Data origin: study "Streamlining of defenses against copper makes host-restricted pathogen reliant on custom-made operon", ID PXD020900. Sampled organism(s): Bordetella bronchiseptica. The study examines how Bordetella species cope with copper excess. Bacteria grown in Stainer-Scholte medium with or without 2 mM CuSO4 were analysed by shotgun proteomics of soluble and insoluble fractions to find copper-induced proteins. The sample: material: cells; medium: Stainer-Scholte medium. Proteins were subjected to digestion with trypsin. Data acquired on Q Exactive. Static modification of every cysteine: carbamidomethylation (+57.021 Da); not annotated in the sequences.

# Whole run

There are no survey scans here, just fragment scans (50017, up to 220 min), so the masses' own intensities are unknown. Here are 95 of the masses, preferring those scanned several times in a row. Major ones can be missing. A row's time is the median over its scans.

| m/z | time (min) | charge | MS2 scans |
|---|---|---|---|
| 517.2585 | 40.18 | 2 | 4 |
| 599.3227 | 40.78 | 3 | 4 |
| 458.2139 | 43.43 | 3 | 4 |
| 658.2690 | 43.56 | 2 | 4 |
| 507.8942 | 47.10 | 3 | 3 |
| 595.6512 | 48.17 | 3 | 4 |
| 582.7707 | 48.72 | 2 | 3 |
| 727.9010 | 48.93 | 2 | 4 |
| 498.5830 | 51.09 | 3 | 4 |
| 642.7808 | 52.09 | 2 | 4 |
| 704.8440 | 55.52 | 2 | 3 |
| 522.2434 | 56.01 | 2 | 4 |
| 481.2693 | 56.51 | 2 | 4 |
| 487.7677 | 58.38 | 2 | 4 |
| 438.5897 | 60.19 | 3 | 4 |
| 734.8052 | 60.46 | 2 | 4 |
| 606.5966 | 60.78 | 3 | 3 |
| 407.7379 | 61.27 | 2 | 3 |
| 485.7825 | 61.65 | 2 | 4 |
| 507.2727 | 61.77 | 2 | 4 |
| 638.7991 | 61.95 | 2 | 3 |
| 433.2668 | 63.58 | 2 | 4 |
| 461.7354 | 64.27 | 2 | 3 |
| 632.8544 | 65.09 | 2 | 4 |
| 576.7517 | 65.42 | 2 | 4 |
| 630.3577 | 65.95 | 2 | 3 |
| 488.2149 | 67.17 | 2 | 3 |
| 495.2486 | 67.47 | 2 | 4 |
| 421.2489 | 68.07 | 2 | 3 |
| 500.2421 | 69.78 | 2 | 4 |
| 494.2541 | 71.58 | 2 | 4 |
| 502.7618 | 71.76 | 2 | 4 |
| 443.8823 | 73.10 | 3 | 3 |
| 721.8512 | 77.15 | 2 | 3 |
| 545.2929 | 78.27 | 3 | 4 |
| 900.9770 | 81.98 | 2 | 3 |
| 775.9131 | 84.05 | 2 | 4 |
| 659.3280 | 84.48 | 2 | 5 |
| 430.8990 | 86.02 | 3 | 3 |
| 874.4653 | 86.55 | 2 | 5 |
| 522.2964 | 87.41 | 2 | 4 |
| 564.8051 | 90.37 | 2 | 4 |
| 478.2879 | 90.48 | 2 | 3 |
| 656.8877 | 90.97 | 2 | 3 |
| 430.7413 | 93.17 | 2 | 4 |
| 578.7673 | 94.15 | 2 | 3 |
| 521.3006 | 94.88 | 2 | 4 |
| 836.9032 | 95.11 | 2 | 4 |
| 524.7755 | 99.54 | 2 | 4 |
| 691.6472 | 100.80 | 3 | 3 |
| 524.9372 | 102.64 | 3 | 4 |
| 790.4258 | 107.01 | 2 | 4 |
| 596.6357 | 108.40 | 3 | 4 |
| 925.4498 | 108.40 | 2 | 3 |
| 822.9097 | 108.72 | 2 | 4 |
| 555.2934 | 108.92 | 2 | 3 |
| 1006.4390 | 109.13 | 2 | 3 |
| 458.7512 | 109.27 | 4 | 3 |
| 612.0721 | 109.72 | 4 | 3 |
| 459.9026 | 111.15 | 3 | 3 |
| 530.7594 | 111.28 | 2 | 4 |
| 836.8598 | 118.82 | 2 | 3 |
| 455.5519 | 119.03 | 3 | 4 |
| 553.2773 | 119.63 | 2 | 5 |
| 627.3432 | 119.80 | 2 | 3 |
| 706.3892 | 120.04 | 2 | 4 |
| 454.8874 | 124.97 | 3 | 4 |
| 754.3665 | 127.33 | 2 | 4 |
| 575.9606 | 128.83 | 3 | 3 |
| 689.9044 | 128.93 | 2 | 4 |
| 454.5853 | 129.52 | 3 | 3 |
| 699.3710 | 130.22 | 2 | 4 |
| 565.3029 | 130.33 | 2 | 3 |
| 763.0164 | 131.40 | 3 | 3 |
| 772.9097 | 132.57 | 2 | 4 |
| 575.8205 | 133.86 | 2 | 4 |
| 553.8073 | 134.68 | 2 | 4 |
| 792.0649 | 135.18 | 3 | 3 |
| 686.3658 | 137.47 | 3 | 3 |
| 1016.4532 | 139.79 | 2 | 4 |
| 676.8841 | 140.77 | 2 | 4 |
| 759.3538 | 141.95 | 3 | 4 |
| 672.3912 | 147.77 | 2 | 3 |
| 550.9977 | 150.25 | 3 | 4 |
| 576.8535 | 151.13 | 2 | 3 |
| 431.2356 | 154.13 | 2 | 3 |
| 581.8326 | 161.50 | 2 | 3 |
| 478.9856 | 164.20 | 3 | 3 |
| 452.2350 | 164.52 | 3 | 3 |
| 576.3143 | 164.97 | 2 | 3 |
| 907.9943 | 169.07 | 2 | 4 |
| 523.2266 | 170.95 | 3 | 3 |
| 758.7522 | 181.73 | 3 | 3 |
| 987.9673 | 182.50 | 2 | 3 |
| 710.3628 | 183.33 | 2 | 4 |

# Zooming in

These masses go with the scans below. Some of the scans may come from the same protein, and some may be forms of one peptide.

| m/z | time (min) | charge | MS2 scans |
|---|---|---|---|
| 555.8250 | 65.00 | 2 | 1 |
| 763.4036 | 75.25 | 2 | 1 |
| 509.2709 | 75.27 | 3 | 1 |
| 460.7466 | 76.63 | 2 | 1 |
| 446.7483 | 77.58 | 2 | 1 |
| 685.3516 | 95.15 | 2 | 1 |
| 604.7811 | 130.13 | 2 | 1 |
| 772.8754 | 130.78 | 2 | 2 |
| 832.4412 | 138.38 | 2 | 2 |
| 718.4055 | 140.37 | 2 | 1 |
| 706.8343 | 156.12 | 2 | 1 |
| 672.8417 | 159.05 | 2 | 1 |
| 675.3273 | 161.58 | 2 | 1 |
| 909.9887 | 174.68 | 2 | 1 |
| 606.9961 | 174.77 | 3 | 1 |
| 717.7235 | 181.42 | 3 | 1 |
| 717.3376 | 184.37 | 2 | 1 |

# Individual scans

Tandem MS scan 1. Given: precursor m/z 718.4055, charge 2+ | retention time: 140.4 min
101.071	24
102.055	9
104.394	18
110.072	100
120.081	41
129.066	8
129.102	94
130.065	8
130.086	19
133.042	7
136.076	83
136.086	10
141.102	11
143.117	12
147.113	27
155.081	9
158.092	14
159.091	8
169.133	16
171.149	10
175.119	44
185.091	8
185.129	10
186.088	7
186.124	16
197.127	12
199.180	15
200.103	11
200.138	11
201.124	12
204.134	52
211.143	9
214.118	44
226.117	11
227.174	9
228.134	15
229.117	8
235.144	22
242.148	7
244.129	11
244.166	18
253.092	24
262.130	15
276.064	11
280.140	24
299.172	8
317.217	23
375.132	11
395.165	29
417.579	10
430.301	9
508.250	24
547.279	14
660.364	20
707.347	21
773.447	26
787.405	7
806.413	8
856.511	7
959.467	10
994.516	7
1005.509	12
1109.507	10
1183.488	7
Assignments: 101.071 [imm. Q]; 110.072 [imm. H]; 129.102 [y1-H2O]; 130.086 [y1-NH3]; 147.113 [y1]; 186.124 [y2-H2O]; 204.134 [y2]; 262.130 [b3-H2O]; 280.140 [b3]; 299.172 [int(AQV)]; 317.217 [y3]; 395.165 [b4]; 430.301 [y4]; 508.250 [b5]; 707.347 [b7]; 806.413 [b8]; 1005.509 [b10]
Sequence: AAHDLAQVQALIGK picked at isotope +1 (0.99)

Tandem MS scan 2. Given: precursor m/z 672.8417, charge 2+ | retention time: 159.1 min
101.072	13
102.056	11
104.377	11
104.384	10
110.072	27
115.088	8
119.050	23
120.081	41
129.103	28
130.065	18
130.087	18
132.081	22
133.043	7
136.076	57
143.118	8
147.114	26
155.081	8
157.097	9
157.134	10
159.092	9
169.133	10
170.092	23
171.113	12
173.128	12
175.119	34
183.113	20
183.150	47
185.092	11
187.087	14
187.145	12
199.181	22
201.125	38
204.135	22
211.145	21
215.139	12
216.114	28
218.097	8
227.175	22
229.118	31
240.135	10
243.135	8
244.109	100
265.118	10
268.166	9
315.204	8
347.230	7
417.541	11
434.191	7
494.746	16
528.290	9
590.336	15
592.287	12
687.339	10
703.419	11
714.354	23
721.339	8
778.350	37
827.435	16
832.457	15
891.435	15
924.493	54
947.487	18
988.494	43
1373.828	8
Assignments: 101.072 [imm. Q]; 102.056 [imm. E]; 159.092 [imm. W]; 175.119 [y1]; 216.114 [a2]; 244.109 [b2]; 268.166 [int(PLG)]; 494.746 [y9++]; 528.290 [y5-CH4SO]; 592.287 [y5]; 714.354 [y7-CH4SO]; 721.339 [y6]; 778.350 [y7]; 827.435 [y8-CH4SO]; 891.435 [y8]; 924.493 [y9-CH4SO]; 988.494 [y9]
Sequence: GWLPLGEAAM[Oxidation]QR (0.99)

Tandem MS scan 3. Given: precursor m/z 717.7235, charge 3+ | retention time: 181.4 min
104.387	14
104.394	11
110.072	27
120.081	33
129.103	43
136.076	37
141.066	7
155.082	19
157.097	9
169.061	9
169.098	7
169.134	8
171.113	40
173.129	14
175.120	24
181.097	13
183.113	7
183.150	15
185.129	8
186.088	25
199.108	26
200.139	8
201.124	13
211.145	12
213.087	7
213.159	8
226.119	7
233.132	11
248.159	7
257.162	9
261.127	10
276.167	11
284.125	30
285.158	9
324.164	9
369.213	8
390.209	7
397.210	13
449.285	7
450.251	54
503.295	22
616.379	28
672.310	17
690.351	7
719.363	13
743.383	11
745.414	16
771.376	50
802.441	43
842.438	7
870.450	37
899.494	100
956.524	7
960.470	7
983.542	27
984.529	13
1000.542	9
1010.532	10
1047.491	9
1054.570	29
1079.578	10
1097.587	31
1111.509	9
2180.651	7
Assignments: 110.072 [imm. H]; 136.076 [imm. Y]; 155.082 [int(PG)]; 169.098 [int(AP)]; 171.113 [int(AV)]; 175.120 [y1]; 181.097 [int(PT-H2O)]; 185.129 [int(LA)]; 186.088 [b3]; 199.108 [int(PT)]; 213.159 [int(VL)]; 257.162 [a4]; 276.167 [y2]; 284.125 [int(PGE)]; 285.158 [b4]; 390.209 [y3]; 397.210 [int(PGEL)]; 449.285 [int(HVVL)]; 450.251 [y8++]; 503.295 [y4]; 616.379 [y5]; 672.310 [b7]; 743.383 [a8]; 745.414 [y6]; 771.376 [b8]; 802.441 [y7]; 870.450 [b9]; 899.494 [y8]; 983.542 [b10]; 1000.542 [y9]; 1054.570 [b11]; 1079.578 [y10-H2O]; 1097.587 [y10]
Sequence: GGAVYSHVVLAPTPGELLNTR (0.99)

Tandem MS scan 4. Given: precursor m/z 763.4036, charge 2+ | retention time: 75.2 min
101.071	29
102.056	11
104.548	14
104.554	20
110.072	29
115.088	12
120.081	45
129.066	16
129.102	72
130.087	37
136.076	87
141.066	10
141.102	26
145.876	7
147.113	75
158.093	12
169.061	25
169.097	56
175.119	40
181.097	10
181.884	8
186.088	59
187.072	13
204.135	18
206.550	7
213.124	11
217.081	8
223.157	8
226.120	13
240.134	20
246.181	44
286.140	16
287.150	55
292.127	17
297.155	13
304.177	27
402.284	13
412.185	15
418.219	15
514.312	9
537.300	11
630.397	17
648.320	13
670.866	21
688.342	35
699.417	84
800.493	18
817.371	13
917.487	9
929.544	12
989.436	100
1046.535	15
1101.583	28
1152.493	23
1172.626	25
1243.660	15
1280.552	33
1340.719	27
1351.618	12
Assignments: 101.071 [imm. Q]; 102.056 [imm. E]; 158.093 [a2]; 169.061 [b2-NH3]; 175.119 [y1]; 186.088 [b2]; 240.134 [int(PAA)]; 297.155 [int(QPA)]; 402.284 [y3]; 412.185 [int(PAAGD)]; 630.397 [y5]; 670.866 [y13++]; 800.493 [y7]; 929.544 [y8]; 1101.583 [y10]; 1172.626 [y11]; 1243.660 [y12]; 1340.719 [y13]
Sequence: GQPAAGDEGIVEVKR (0.99)
Further peaks fit a co-eluting peptide: FRPATDEGDYQVK/2 at m/z 763.37, with 147.113 [y1]; 246.181 [y2]; 304.177 [b2]; 537.300 [y4]; 688.342 [b6]; 989.436 [b9]; 1152.493 [b10]; 1280.552 [b11]

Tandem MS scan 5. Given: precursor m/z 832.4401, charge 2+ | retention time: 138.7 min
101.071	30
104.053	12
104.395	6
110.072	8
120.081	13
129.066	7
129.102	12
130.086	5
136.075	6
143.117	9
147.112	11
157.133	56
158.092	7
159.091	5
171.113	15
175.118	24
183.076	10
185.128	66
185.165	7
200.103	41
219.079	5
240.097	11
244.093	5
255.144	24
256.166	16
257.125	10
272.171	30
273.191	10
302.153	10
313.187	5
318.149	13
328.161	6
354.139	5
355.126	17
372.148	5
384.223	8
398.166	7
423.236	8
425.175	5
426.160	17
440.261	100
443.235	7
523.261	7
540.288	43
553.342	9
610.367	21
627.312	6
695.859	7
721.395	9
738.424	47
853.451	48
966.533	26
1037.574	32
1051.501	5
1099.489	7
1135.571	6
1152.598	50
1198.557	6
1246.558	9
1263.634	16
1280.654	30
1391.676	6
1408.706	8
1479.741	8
Assignments: 101.071 [imm. Q]; 157.133 [a2]; 158.092 [y1-NH3]; 175.118 [y1]; 185.128 [b2]; 200.103 [int(AQ)]; 244.093 [int(QD)]; 255.144 [y2-NH3]; 256.166 [b3]; 257.125 [int(QQ)]; 272.171 [y2]; 313.187 [int(LAQ)]; 328.161 [int(AQQ)]; 372.148 [int(QQD)]; 384.223 [b4]; 423.236 [y4-NH3]; 440.261 [y4]; 553.342 [y5]; 610.367 [y6]; 627.312 [b6]; 695.859 [y13-H2O++]; 721.395 [y7-NH3]; 738.424 [y7]; 853.451 [y8]; 966.533 [y9]; 1037.574 [y10]; 1135.571 [y11-NH3]; 1152.598 [y11]; 1263.634 [y12-NH3]; 1280.654 [y12]; 1391.676 [y13-NH3]; 1408.706 [y13]; 1479.741 [y14]
Sequence: ALAQQDAIDQGLPAPR (0.99)
Further peaks fit a co-eluting peptide: VAM[Oxidation]VFGQMNEPPGNR/2 at m/z 831.89, with 171.113 [b2]; 318.149 [b3]; 443.235 [y4]; 540.288 [y5]; 1099.489 [y10]; 1246.558 [y11]

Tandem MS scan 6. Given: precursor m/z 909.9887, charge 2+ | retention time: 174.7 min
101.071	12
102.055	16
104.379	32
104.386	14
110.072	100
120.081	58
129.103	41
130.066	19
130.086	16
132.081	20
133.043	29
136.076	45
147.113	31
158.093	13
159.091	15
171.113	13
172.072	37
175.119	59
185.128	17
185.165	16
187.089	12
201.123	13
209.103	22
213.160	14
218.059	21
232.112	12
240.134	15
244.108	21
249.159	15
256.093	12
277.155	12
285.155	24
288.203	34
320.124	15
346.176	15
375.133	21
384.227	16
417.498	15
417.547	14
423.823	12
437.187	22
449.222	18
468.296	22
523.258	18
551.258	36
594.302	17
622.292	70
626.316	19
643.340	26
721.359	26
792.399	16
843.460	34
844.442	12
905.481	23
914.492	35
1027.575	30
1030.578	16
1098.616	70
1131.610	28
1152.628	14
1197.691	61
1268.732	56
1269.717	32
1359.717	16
Assignments: 102.055 [imm. E]; 110.072 [imm. H]; 158.093 [y1-NH3]; 171.113 [int(AV)]; 172.072 [b2]; 175.119 [y1]; 185.128 [int(AL)]; 201.123 [int(SL)]; 209.103 [int(HA)]; 285.155 [b3]; 288.203 [y2]; 523.258 [a5]; 551.258 [b5]; 594.302 [a6]; 622.292 [b6]; 626.316 [y5-NH3]; 643.340 [y5]; 721.359 [b7]; 792.399 [b8]; 843.460 [y7]; 905.481 [b9]; 914.492 [y8]; 1027.575 [y9]; 1098.616 [y10]; 1197.691 [y11]; 1268.732 [y12]
Sequence: GNLEHAVALASLPEEIR (0.99)

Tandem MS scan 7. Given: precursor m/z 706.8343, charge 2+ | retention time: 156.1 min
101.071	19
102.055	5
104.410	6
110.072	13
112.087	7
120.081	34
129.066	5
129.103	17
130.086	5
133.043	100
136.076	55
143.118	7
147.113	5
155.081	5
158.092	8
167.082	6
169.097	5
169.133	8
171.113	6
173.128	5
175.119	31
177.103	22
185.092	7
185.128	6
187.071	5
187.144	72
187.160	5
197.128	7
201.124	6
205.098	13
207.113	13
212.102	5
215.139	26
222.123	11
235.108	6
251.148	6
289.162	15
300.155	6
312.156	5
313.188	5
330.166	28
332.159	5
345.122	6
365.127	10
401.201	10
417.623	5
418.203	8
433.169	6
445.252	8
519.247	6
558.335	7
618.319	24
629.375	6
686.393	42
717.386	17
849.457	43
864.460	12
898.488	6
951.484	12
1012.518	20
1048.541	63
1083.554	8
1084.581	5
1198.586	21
Assignments: 102.055 [imm. E]; 112.087 [imm. R-NH3]; 120.081 [imm. F]; 133.043 [imm. C(cam)]; 158.092 [y1-NH3]; 175.119 [y1]; 177.103 [a2]; 205.098 [b2]; 289.162 [y3]; 332.159 [int(PSF)]; 345.122 [int(CPS)]; 365.127 [b3]; 418.203 [y4]; 618.319 [y6]; 717.386 [y7]; 864.460 [y8]; 951.484 [y9]; 1048.541 [y10]
Sequence: GFCPSFVTVEGGR (0.99)
Further peaks fit a co-eluting peptide: TLDAYYGALAQAR/2 at m/z 706.86, with 215.139 [b2]; 330.166 [b3]; 401.201 [b4]; 445.252 [y4]; 558.335 [y5]; 629.375 [y6]; 686.393 [y7]; 849.457 [y8]; 1012.518 [y9]; 1083.554 [y10]; 1198.586 [y11]

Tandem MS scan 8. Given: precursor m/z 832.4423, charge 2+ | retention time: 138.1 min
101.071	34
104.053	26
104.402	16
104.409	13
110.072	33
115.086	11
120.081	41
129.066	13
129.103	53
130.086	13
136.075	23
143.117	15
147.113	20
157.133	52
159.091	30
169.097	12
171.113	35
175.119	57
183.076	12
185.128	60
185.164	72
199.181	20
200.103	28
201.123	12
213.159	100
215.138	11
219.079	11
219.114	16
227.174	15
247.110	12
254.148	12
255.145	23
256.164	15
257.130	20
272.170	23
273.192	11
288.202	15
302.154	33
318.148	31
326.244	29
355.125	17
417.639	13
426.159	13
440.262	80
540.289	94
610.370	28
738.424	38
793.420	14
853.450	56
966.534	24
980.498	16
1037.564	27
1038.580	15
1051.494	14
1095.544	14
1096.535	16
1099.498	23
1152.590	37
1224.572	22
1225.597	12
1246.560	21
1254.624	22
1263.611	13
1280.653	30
The same precursor as scan 5. Shared peaks include scan 5's y4, y6, y7, y8, y9, y10, y11 and y12.
Assignments: 101.071 [imm. Q]; 157.133 [a2]; 175.119 [y1]; 185.128 [b2]; 255.145 [y2-NH3]; 256.164 [b3]; 272.170 [y2]; 440.262 [y4]; 610.370 [y6]; 738.424 [y7]; 793.420 [b8-H2O]; 853.450 [y8]; 966.534 [y9]; 1037.564 [y10]; 1152.590 [y11]; 1280.653 [y12]
Sequence: ALAQQDAIDQGLPAPR (0.99)
Further peaks fit a co-eluting peptide: VAM[Oxidation]VFGQMNEPPGNR/2 at m/z 831.89, with 171.113 [b2]; 318.148 [b3]; 540.289 [y5]; 1099.498 [y10]; 1246.560 [y11]

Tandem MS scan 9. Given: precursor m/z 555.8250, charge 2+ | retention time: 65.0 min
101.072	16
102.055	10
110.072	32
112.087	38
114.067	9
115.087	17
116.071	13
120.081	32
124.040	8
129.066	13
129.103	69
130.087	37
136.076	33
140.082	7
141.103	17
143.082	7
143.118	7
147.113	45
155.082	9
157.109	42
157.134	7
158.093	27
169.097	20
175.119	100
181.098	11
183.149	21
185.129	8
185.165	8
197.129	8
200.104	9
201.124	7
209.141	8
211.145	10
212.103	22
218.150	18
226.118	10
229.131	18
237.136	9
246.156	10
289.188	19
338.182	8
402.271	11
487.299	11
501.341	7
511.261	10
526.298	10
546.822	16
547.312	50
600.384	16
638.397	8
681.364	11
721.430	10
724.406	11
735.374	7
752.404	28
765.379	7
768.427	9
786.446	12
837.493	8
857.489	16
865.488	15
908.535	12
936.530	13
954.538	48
Assignments: 102.055 [imm. E]; 112.087 [imm. R-NH3]; 157.109 [y1-H2O]; 158.093 [y1-NH3]; 175.119 [y1]; 226.118 [int(PAG)]; 229.131 [y2-NH3]; 237.136 [b2-NH3]; 246.156 [y2]; 487.299 [y5]; 511.261 [b5]; 546.822 [precursor-H2O++]; 547.312 [precursor-NH3++]; 600.384 [y6]; 681.364 [b7]; 724.406 [a8]; 735.374 [b8-NH3]; 752.404 [b8]; 786.446 [y8]; 837.493 [a9]; 857.489 [y9]; 865.488 [b9]; 908.535 [a10]; 936.530 [b10]; 954.538 [y10]
Sequence: RPAGELGALAR (0.99)

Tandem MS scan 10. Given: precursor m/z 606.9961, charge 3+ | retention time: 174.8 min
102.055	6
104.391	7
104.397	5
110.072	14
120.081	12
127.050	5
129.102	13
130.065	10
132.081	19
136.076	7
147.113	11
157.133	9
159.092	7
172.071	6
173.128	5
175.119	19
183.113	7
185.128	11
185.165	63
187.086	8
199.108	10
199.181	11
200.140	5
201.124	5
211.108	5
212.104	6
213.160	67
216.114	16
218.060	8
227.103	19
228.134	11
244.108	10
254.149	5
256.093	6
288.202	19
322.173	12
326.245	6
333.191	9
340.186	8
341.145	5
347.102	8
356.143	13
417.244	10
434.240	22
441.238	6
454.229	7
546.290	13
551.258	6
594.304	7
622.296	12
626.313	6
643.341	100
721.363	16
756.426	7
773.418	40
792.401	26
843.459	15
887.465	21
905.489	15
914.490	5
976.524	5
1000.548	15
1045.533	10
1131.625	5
The same neutral mass as scan 6, in a different charge state and at about the same time. Shared peaks include scan 6's b7, b8, b9, y1, y2, y5, y7 and y8.
Assignments: 102.055 [imm. E]; 110.072 [imm. H]; 172.071 [b2]; 175.119 [y1]; 288.202 [y2]; 322.173 [y5++]; 340.186 [int(LPE)]; 356.143 [int(PEE)]; 417.244 [y3]; 546.290 [y4]; 551.258 [b5]; 622.296 [b6]; 626.313 [y5-NH3]; 643.341 [y5]; 721.363 [b7]; 756.426 [y6]; 792.401 [b8]; 843.459 [y7]; 887.465 [b9-H2O]; 905.489 [b9]; 914.490 [y8]; 976.524 [b10]; 1045.533 [b11-H2O]
Sequence: GNLEHAVALASLPEEIR (0.99)
Further peaks fit a co-eluting peptide: VLINPEITWK/2 at m/z 606.85, with 147.113 [y1]; 213.160 [b2]; 326.245 [b3]; 333.191 [y2]; 434.240 [y3]; 773.418 [y6]; 1000.548 [y8]

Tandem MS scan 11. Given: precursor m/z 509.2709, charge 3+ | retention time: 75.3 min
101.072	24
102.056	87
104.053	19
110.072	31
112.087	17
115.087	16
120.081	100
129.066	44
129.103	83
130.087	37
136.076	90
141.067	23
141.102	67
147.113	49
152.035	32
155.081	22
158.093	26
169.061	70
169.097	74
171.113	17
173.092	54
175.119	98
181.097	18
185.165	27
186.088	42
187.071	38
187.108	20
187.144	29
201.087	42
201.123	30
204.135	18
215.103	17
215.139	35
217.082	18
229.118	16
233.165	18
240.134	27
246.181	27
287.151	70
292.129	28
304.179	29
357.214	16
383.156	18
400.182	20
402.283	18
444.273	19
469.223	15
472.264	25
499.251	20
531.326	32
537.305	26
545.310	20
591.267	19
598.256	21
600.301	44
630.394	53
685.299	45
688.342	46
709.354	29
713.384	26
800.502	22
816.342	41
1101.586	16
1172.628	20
The same neutral mass as scan 4, in a different charge state and at about the same time. The peaks in common include that scan's b2, y1, y3, y5, y7, y10 and y11.
Assignments: 101.072 [imm. Q]; 102.056 [imm. E]; 112.087 [imm. R-NH3]; 158.093 [a2]; 169.061 [b2-NH3]; 175.119 [y1]; 186.088 [b2]; 402.283 [y3]; 531.326 [y4]; 630.394 [y5]; 800.502 [y7]; 1101.586 [y10]; 1172.628 [y11]
Sequence: GQPAAGDEGIVEVKR (0.99)
Further peaks fit a co-eluting peptide: FRPATDEGDYQVK/3 at m/z 509.25, with 147.113 [y1]; 246.181 [y2]; 304.179 [b2]; 472.264 [b4]; 537.305 [y4]; 688.342 [b6]; 709.354 [y6]

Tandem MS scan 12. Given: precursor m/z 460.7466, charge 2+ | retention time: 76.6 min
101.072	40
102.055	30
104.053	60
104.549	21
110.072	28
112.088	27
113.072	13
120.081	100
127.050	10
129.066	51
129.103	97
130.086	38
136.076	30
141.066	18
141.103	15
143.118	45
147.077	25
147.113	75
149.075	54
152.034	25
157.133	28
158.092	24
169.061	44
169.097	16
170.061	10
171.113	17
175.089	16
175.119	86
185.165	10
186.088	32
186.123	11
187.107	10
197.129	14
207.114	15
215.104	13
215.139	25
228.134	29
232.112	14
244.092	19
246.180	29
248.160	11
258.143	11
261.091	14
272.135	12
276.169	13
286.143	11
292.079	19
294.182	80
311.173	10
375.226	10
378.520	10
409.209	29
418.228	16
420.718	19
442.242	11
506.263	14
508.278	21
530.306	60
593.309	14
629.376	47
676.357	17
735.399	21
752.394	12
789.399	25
Assignments: 101.072 [imm. Q]; 120.081 [imm. F]; 129.103 [y1-H2O]; 130.086 [y1-NH3]; 147.113 [y1]; 158.092 [a2]; 169.061 [b2-NH3]; 186.088 [b2]; 228.134 [int(GAV)]; 276.169 [y2-H2O]; 294.182 [y2]; 409.209 [y3]; 508.278 [y4]; 735.399 [y7]
Sequence: GQGAVVDFK (0.99)

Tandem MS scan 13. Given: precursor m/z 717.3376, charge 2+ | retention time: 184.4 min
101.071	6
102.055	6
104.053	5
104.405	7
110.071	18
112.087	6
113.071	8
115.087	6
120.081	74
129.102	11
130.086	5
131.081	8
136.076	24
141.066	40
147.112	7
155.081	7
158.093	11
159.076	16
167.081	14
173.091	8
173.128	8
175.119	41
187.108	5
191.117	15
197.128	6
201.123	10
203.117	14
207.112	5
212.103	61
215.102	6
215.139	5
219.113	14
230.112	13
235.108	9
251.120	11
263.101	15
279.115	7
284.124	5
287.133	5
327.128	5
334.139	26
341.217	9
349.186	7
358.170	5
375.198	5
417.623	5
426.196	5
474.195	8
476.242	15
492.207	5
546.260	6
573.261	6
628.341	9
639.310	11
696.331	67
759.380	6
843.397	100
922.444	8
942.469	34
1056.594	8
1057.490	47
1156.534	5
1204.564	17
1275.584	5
Assignments: 102.055 [imm. E]; 112.087 [imm. R-NH3]; 120.081 [imm. F]; 131.081 [a2]; 136.076 [imm. Y]; 141.066 [b2-H2O]; 155.081 [int(TA-H2O)]; 158.093 [y1-NH3]; 159.076 [b2]; 173.091 [int(TA)]; 175.119 [y1]; 187.108 [int(DV-CO)]; 191.117 [int(AF-CO)]; 212.103 [b3-H2O]; 215.102 [int(DV)]; 219.113 [int(AF)]; 230.112 [b3]; 235.108 [int(FD-CO)]; 263.101 [int(FD)]; 287.133 [y2-NH3]; 334.139 [int(AFD)]; 358.170 [y3-NH3]; 375.198 [y3]; 474.195 [b5-H2O]; 476.242 [y4]; 492.207 [b5]; 573.261 [b6-H2O]; 639.310 [y5]; 696.331 [y6]; 843.397 [y7]; 942.469 [y8]; 1057.490 [y9]; 1204.564 [y10]; 1275.584 [y11]
Sequence: GTAFDVFGYTAER (0.99)

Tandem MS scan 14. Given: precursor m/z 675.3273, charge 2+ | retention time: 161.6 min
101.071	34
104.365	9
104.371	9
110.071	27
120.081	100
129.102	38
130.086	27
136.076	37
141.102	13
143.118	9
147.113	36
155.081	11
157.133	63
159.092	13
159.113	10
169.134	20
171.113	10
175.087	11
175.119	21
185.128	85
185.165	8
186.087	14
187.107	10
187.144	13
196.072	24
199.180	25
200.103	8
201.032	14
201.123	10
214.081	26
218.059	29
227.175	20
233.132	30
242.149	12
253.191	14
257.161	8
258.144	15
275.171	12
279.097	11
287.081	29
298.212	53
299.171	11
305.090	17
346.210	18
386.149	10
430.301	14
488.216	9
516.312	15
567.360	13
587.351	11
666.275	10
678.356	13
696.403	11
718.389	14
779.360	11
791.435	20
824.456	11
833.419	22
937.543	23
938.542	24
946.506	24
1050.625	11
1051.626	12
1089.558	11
Assignments: 101.071 [imm. Q]; 129.102 [y1-H2O]; 130.086 [y1-NH3]; 147.113 [y1]; 218.059 [b2]; 242.149 [int(AGL)]; 257.161 [y2-H2O]; 258.144 [y2-NH3]; 275.171 [y2]; 287.081 [b3-H2O]; 305.090 [b3]; 346.210 [y3]; 386.149 [b4-H2O]; 516.312 [y5]; 587.351 [y6]; 718.389 [y7]; 833.419 [y8]; 946.506 [y9]
Sequence: GCSVLDMAGLAQK (0.90)
Further peaks fit a co-eluting peptide: ALLLLQEHGLIK/2 at m/z 674.42, with 185.128 [b2]; 298.212 [b3]; 430.301 [y4]; 567.360 [y5]; 696.403 [y6]; 824.456 [y7]; 937.543 [y8]; 1050.625 [y9]

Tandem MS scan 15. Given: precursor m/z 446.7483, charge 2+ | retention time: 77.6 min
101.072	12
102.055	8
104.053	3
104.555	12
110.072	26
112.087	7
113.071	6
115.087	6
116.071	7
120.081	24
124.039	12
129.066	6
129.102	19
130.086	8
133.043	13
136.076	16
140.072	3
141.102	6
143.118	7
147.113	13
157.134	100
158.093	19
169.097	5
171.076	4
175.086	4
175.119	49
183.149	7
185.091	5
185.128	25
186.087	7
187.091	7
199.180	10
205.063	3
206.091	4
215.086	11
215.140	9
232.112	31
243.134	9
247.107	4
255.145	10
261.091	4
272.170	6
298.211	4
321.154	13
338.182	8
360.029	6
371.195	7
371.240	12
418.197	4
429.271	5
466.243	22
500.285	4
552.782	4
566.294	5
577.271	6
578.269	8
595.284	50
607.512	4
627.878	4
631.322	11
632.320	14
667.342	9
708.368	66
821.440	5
Assignments: 101.072 [imm. Q]; 102.055 [imm. E]; 112.087 [imm. R-NH3]; 136.076 [imm. Y]; 157.134 [a2]; 158.093 [y1-NH3]; 175.119 [y1]; 185.128 [b2]; 215.140 [int(IE-CO)]; 243.134 [int(IE)]; 298.211 [b3]; 321.154 [y2-NH3]; 338.182 [y2]; 371.195 [int(IEQ)]; 466.243 [y3]; 577.271 [y4-H2O]; 595.284 [y4]; 708.368 [y5]
Sequence: ALIEQYR (0.99)

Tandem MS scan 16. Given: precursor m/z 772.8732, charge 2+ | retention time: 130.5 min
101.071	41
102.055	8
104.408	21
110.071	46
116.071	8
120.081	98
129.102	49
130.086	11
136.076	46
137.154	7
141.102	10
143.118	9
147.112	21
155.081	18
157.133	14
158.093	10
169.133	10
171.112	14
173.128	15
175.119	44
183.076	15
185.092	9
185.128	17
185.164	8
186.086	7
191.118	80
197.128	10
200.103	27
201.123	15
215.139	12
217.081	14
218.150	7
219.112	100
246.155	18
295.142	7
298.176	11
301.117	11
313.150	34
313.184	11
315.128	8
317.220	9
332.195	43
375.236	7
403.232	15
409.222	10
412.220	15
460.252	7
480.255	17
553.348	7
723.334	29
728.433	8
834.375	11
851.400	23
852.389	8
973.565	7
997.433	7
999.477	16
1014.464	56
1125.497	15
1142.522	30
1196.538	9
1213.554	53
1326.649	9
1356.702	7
Assignments: 101.071 [imm. Q]; 102.055 [imm. E]; 120.081 [imm. F]; 136.076 [imm. Y]; 157.133 [int(LA-CO)]; 158.093 [y1-NH3]; 175.119 [y1]; 185.128 [int(LA)]; 191.118 [a2]; 200.103 [int(AQ)]; 219.112 [b2]; 246.155 [y2]; 313.184 [int(LAQ)]; 315.128 [int(NEA)]; 332.195 [b3]; 375.236 [a4]; 403.232 [b4]; 409.222 [y3]; 460.252 [int(FLAQ)]; 480.255 [y4]; 723.334 [y6]; 834.375 [y7-NH3]; 851.400 [y7]; 997.433 [y8-NH3]; 1014.464 [y8]; 1125.497 [y9-NH3]; 1142.522 [y9]; 1196.538 [y10-NH3]; 1213.554 [y10]; 1326.649 [y11]
Sequence: AFLAQYQNEAYAR (0.90)

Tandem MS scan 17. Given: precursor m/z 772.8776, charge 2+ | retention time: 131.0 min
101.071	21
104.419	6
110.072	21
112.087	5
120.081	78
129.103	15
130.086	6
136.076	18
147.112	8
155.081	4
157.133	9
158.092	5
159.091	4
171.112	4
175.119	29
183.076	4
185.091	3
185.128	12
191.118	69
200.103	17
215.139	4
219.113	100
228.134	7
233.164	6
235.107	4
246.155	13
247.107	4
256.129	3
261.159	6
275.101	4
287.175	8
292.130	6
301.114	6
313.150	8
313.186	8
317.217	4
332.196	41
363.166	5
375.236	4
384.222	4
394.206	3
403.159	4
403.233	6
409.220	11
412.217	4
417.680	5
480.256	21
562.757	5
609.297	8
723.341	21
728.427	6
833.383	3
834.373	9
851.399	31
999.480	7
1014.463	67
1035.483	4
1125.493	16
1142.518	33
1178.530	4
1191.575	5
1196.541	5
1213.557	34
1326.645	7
The same precursor as scan 16. The peaks in common include that scan's y3, y4, y6, y7, y8, y9, y10 and y11.
Assignments: 101.071 [imm. Q]; 112.087 [imm. R-NH3]; 120.081 [imm. F]; 136.076 [imm. Y]; 157.133 [int(LA-CO)]; 158.092 [y1-NH3]; 175.119 [y1]; 185.128 [int(LA)]; 191.118 [a2]; 200.103 [int(AQ)]; 219.113 [b2]; 233.164 [int(FL-CO)]; 235.107 [int(AY)]; 246.155 [y2]; 261.159 [int(FL)]; 292.130 [int(QY)]; 313.186 [int(LAQ)]; 332.196 [b3]; 363.166 [int(AQY)]; 375.236 [a4]; 403.233 [b4]; 409.220 [y3]; 480.256 [y4]; 562.757 [y9-H2O++]; 609.297 [y5]; 723.341 [y6]; 833.383 [y7-H2O]; 834.373 [y7-NH3]; 851.399 [y7]; 1014.463 [y8]; 1125.493 [y9-NH3]; 1142.518 [y9]; 1196.541 [y10-NH3]; 1213.557 [y10]; 1326.645 [y11]
Sequence: AFLAQYQNEAYAR (0.99)

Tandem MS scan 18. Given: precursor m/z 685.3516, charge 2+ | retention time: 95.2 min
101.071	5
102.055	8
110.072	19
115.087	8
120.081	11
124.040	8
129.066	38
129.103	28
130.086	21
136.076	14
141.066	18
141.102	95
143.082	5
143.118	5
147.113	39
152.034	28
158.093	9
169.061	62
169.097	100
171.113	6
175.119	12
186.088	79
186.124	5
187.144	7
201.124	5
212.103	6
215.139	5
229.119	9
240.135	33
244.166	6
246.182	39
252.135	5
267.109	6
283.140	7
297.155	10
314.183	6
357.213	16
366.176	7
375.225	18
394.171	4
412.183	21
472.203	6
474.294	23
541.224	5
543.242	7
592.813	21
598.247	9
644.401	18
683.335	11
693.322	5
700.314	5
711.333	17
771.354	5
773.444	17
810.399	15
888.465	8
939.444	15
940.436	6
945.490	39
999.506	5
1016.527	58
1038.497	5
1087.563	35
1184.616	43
Relative to scan 11, this peptide measures about 156.10 Da lighter. The peaks in common include that scan's b2. Moved by the same mass: that scan's y3 to 246.182 (y2 here), y4 to 375.225 (y3 here), y5 to 474.294 (y4 here), y7 to 644.401 (y6 here), y10 to 945.490 (y9 here).
Assignments: 101.071 [imm. Q]; 102.055 [imm. E]; 115.087 [int(AA-CO)]; 129.066 [int(AG)]; 129.103 [y1-H2O]; 130.086 [y1-NH3]; 141.102 [int(PA-CO)]; 143.082 [int(AA)]; 143.118 [int(GI-CO)]; 147.113 [y1]; 158.093 [a2]; 169.061 [b2-NH3]; 169.097 [int(PA)]; 171.113 [int(GI)]; 186.088 [b2]; 201.124 [int(VE-CO)]; 229.119 [int(VE)]; 240.135 [int(PAA)]; 246.182 [y2]; 283.140 [b3]; 297.155 [int(QPA)]; 357.213 [y3-H2O]; 375.225 [y3]; 412.183 [int(PAAGD)]; 474.294 [y4]; 541.224 [int(PAAGDE)]; 592.813 [y12++]; 644.401 [y6]; 773.444 [y7]; 888.465 [y8]; 945.490 [y9]; 999.506 [y10-NH3]; 1016.527 [y10]; 1087.563 [y11]; 1184.616 [y12]
Sequence: GQPAAGDEGIVEVK (0.99)

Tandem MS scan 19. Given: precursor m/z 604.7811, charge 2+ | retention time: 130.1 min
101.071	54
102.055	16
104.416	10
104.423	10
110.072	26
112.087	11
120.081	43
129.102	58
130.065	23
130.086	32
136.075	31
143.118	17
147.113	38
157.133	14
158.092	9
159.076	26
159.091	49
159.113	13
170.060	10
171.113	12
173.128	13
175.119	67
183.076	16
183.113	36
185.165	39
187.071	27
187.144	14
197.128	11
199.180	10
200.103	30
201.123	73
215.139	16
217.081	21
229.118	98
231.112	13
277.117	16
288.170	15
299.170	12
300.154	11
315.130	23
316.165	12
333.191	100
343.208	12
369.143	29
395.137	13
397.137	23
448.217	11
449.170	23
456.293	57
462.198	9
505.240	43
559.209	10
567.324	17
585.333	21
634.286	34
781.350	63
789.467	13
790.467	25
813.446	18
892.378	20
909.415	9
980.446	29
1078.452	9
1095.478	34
Assignments: 101.071 [imm. Q]; 102.055 [imm. E]; 120.081 [imm. F]; 129.102 [y1-H2O]; 130.086 [y1-NH3]; 147.113 [y1]; 159.076 [int(DA-CO)]; 159.091 [imm. W]; 187.071 [int(DA)]; 200.103 [int(AQ)]; 201.123 [a2]; 229.118 [b2]; 277.117 [int(FE)]; 300.154 [b3]; 315.130 [int(DAQ)]; 316.165 [y2-NH3]; 333.191 [y2]; 448.217 [y3]; 449.170 [int(FEGD)]; 462.198 [int(DAQF)]; 505.240 [y4]; 634.286 [y5]; 781.350 [y6]; 892.378 [y7-NH3]; 909.415 [y7]; 980.446 [y8]; 1078.452 [y9-NH3]; 1095.478 [y9]
Sequence: IDAQFEGDWK (0.99)

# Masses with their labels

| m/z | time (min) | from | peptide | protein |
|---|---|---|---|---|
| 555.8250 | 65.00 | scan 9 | RPAGELGALAR | Pyruvate ferredoxin/flavodoxin oxidoreductase (A0A0H3LQY8) |
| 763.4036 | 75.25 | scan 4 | GQPAAGDEGIVEVKR | Pyruvate ferredoxin/flavodoxin oxidoreductase (A0A0H3LQY8) |
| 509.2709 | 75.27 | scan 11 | GQPAAGDEGIVEVKR | Pyruvate ferredoxin/flavodoxin oxidoreductase (A0A0H3LQY8) |
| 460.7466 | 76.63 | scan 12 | GQGAVVDFK | Pyruvate ferredoxin/flavodoxin oxidoreductase (A0A0H3LQY8) |
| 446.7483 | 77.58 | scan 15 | ALIEQYR | Pyruvate ferredoxin/flavodoxin oxidoreductase (A0A0H3LQY8) |
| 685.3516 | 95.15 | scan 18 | GQPAAGDEGIVEVK | Pyruvate ferredoxin/flavodoxin oxidoreductase (A0A0H3LQY8) |
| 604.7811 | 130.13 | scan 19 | IDAQFEGDWK | Pyruvate ferredoxin/flavodoxin oxidoreductase (A0A0H3LQY8) |
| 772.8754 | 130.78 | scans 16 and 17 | AFLAQYQNEAYAR | Pyruvate ferredoxin/flavodoxin oxidoreductase (A0A0H3LQY8) |
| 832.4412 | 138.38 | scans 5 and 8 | ALAQQDAIDQGLPAPR | Pyruvate ferredoxin/flavodoxin oxidoreductase (A0A0H3LQY8) |
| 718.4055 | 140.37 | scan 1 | AAHDLAQVQALIGK picked at isotope +1 | Pyruvate ferredoxin/flavodoxin oxidoreductase (A0A0H3LQY8) |
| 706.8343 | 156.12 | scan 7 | GFCPSFVTVEGGR | Pyruvate ferredoxin/flavodoxin oxidoreductase (A0A0H3LQY8) |
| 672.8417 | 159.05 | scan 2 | GWLPLGEAAM[Oxidation]QR | Pyruvate ferredoxin/flavodoxin oxidoreductase (A0A0H3LQY8) |
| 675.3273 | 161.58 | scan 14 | GCSVLDMAGLAQK | Pyruvate ferredoxin/flavodoxin oxidoreductase (A0A0H3LQY8) |
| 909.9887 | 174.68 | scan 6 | GNLEHAVALASLPEEIR | Pyruvate ferredoxin/flavodoxin oxidoreductase (A0A0H3LQY8) |
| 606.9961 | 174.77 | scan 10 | GNLEHAVALASLPEEIR | Pyruvate ferredoxin/flavodoxin oxidoreductase (A0A0H3LQY8) |
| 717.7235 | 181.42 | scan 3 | GGAVYSHVVLAPTPGELLNTR | Pyruvate ferredoxin/flavodoxin oxidoreductase (A0A0H3LQY8) |
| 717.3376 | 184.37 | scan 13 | GTAFDVFGYTAER | Pyruvate ferredoxin/flavodoxin oxidoreductase (A0A0H3LQY8) |

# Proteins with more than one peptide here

- Scans 1, 2, 3, 4, 5, 6, 7, 8, 9, 10, 11, 12, 13, 14, 15, 16, 17, 18 and 19: 15 peptides of Pyruvate ferredoxin/flavodoxin oxidoreductase (BB4452, A0A0H3LQY8). These scans cover residues 703-715, 721-736, 773-806, 908-919, 941-989, 993-1005, 1060-1069, 1112-1124, 1129-1135 and 1148-1164 of its 1202 residues.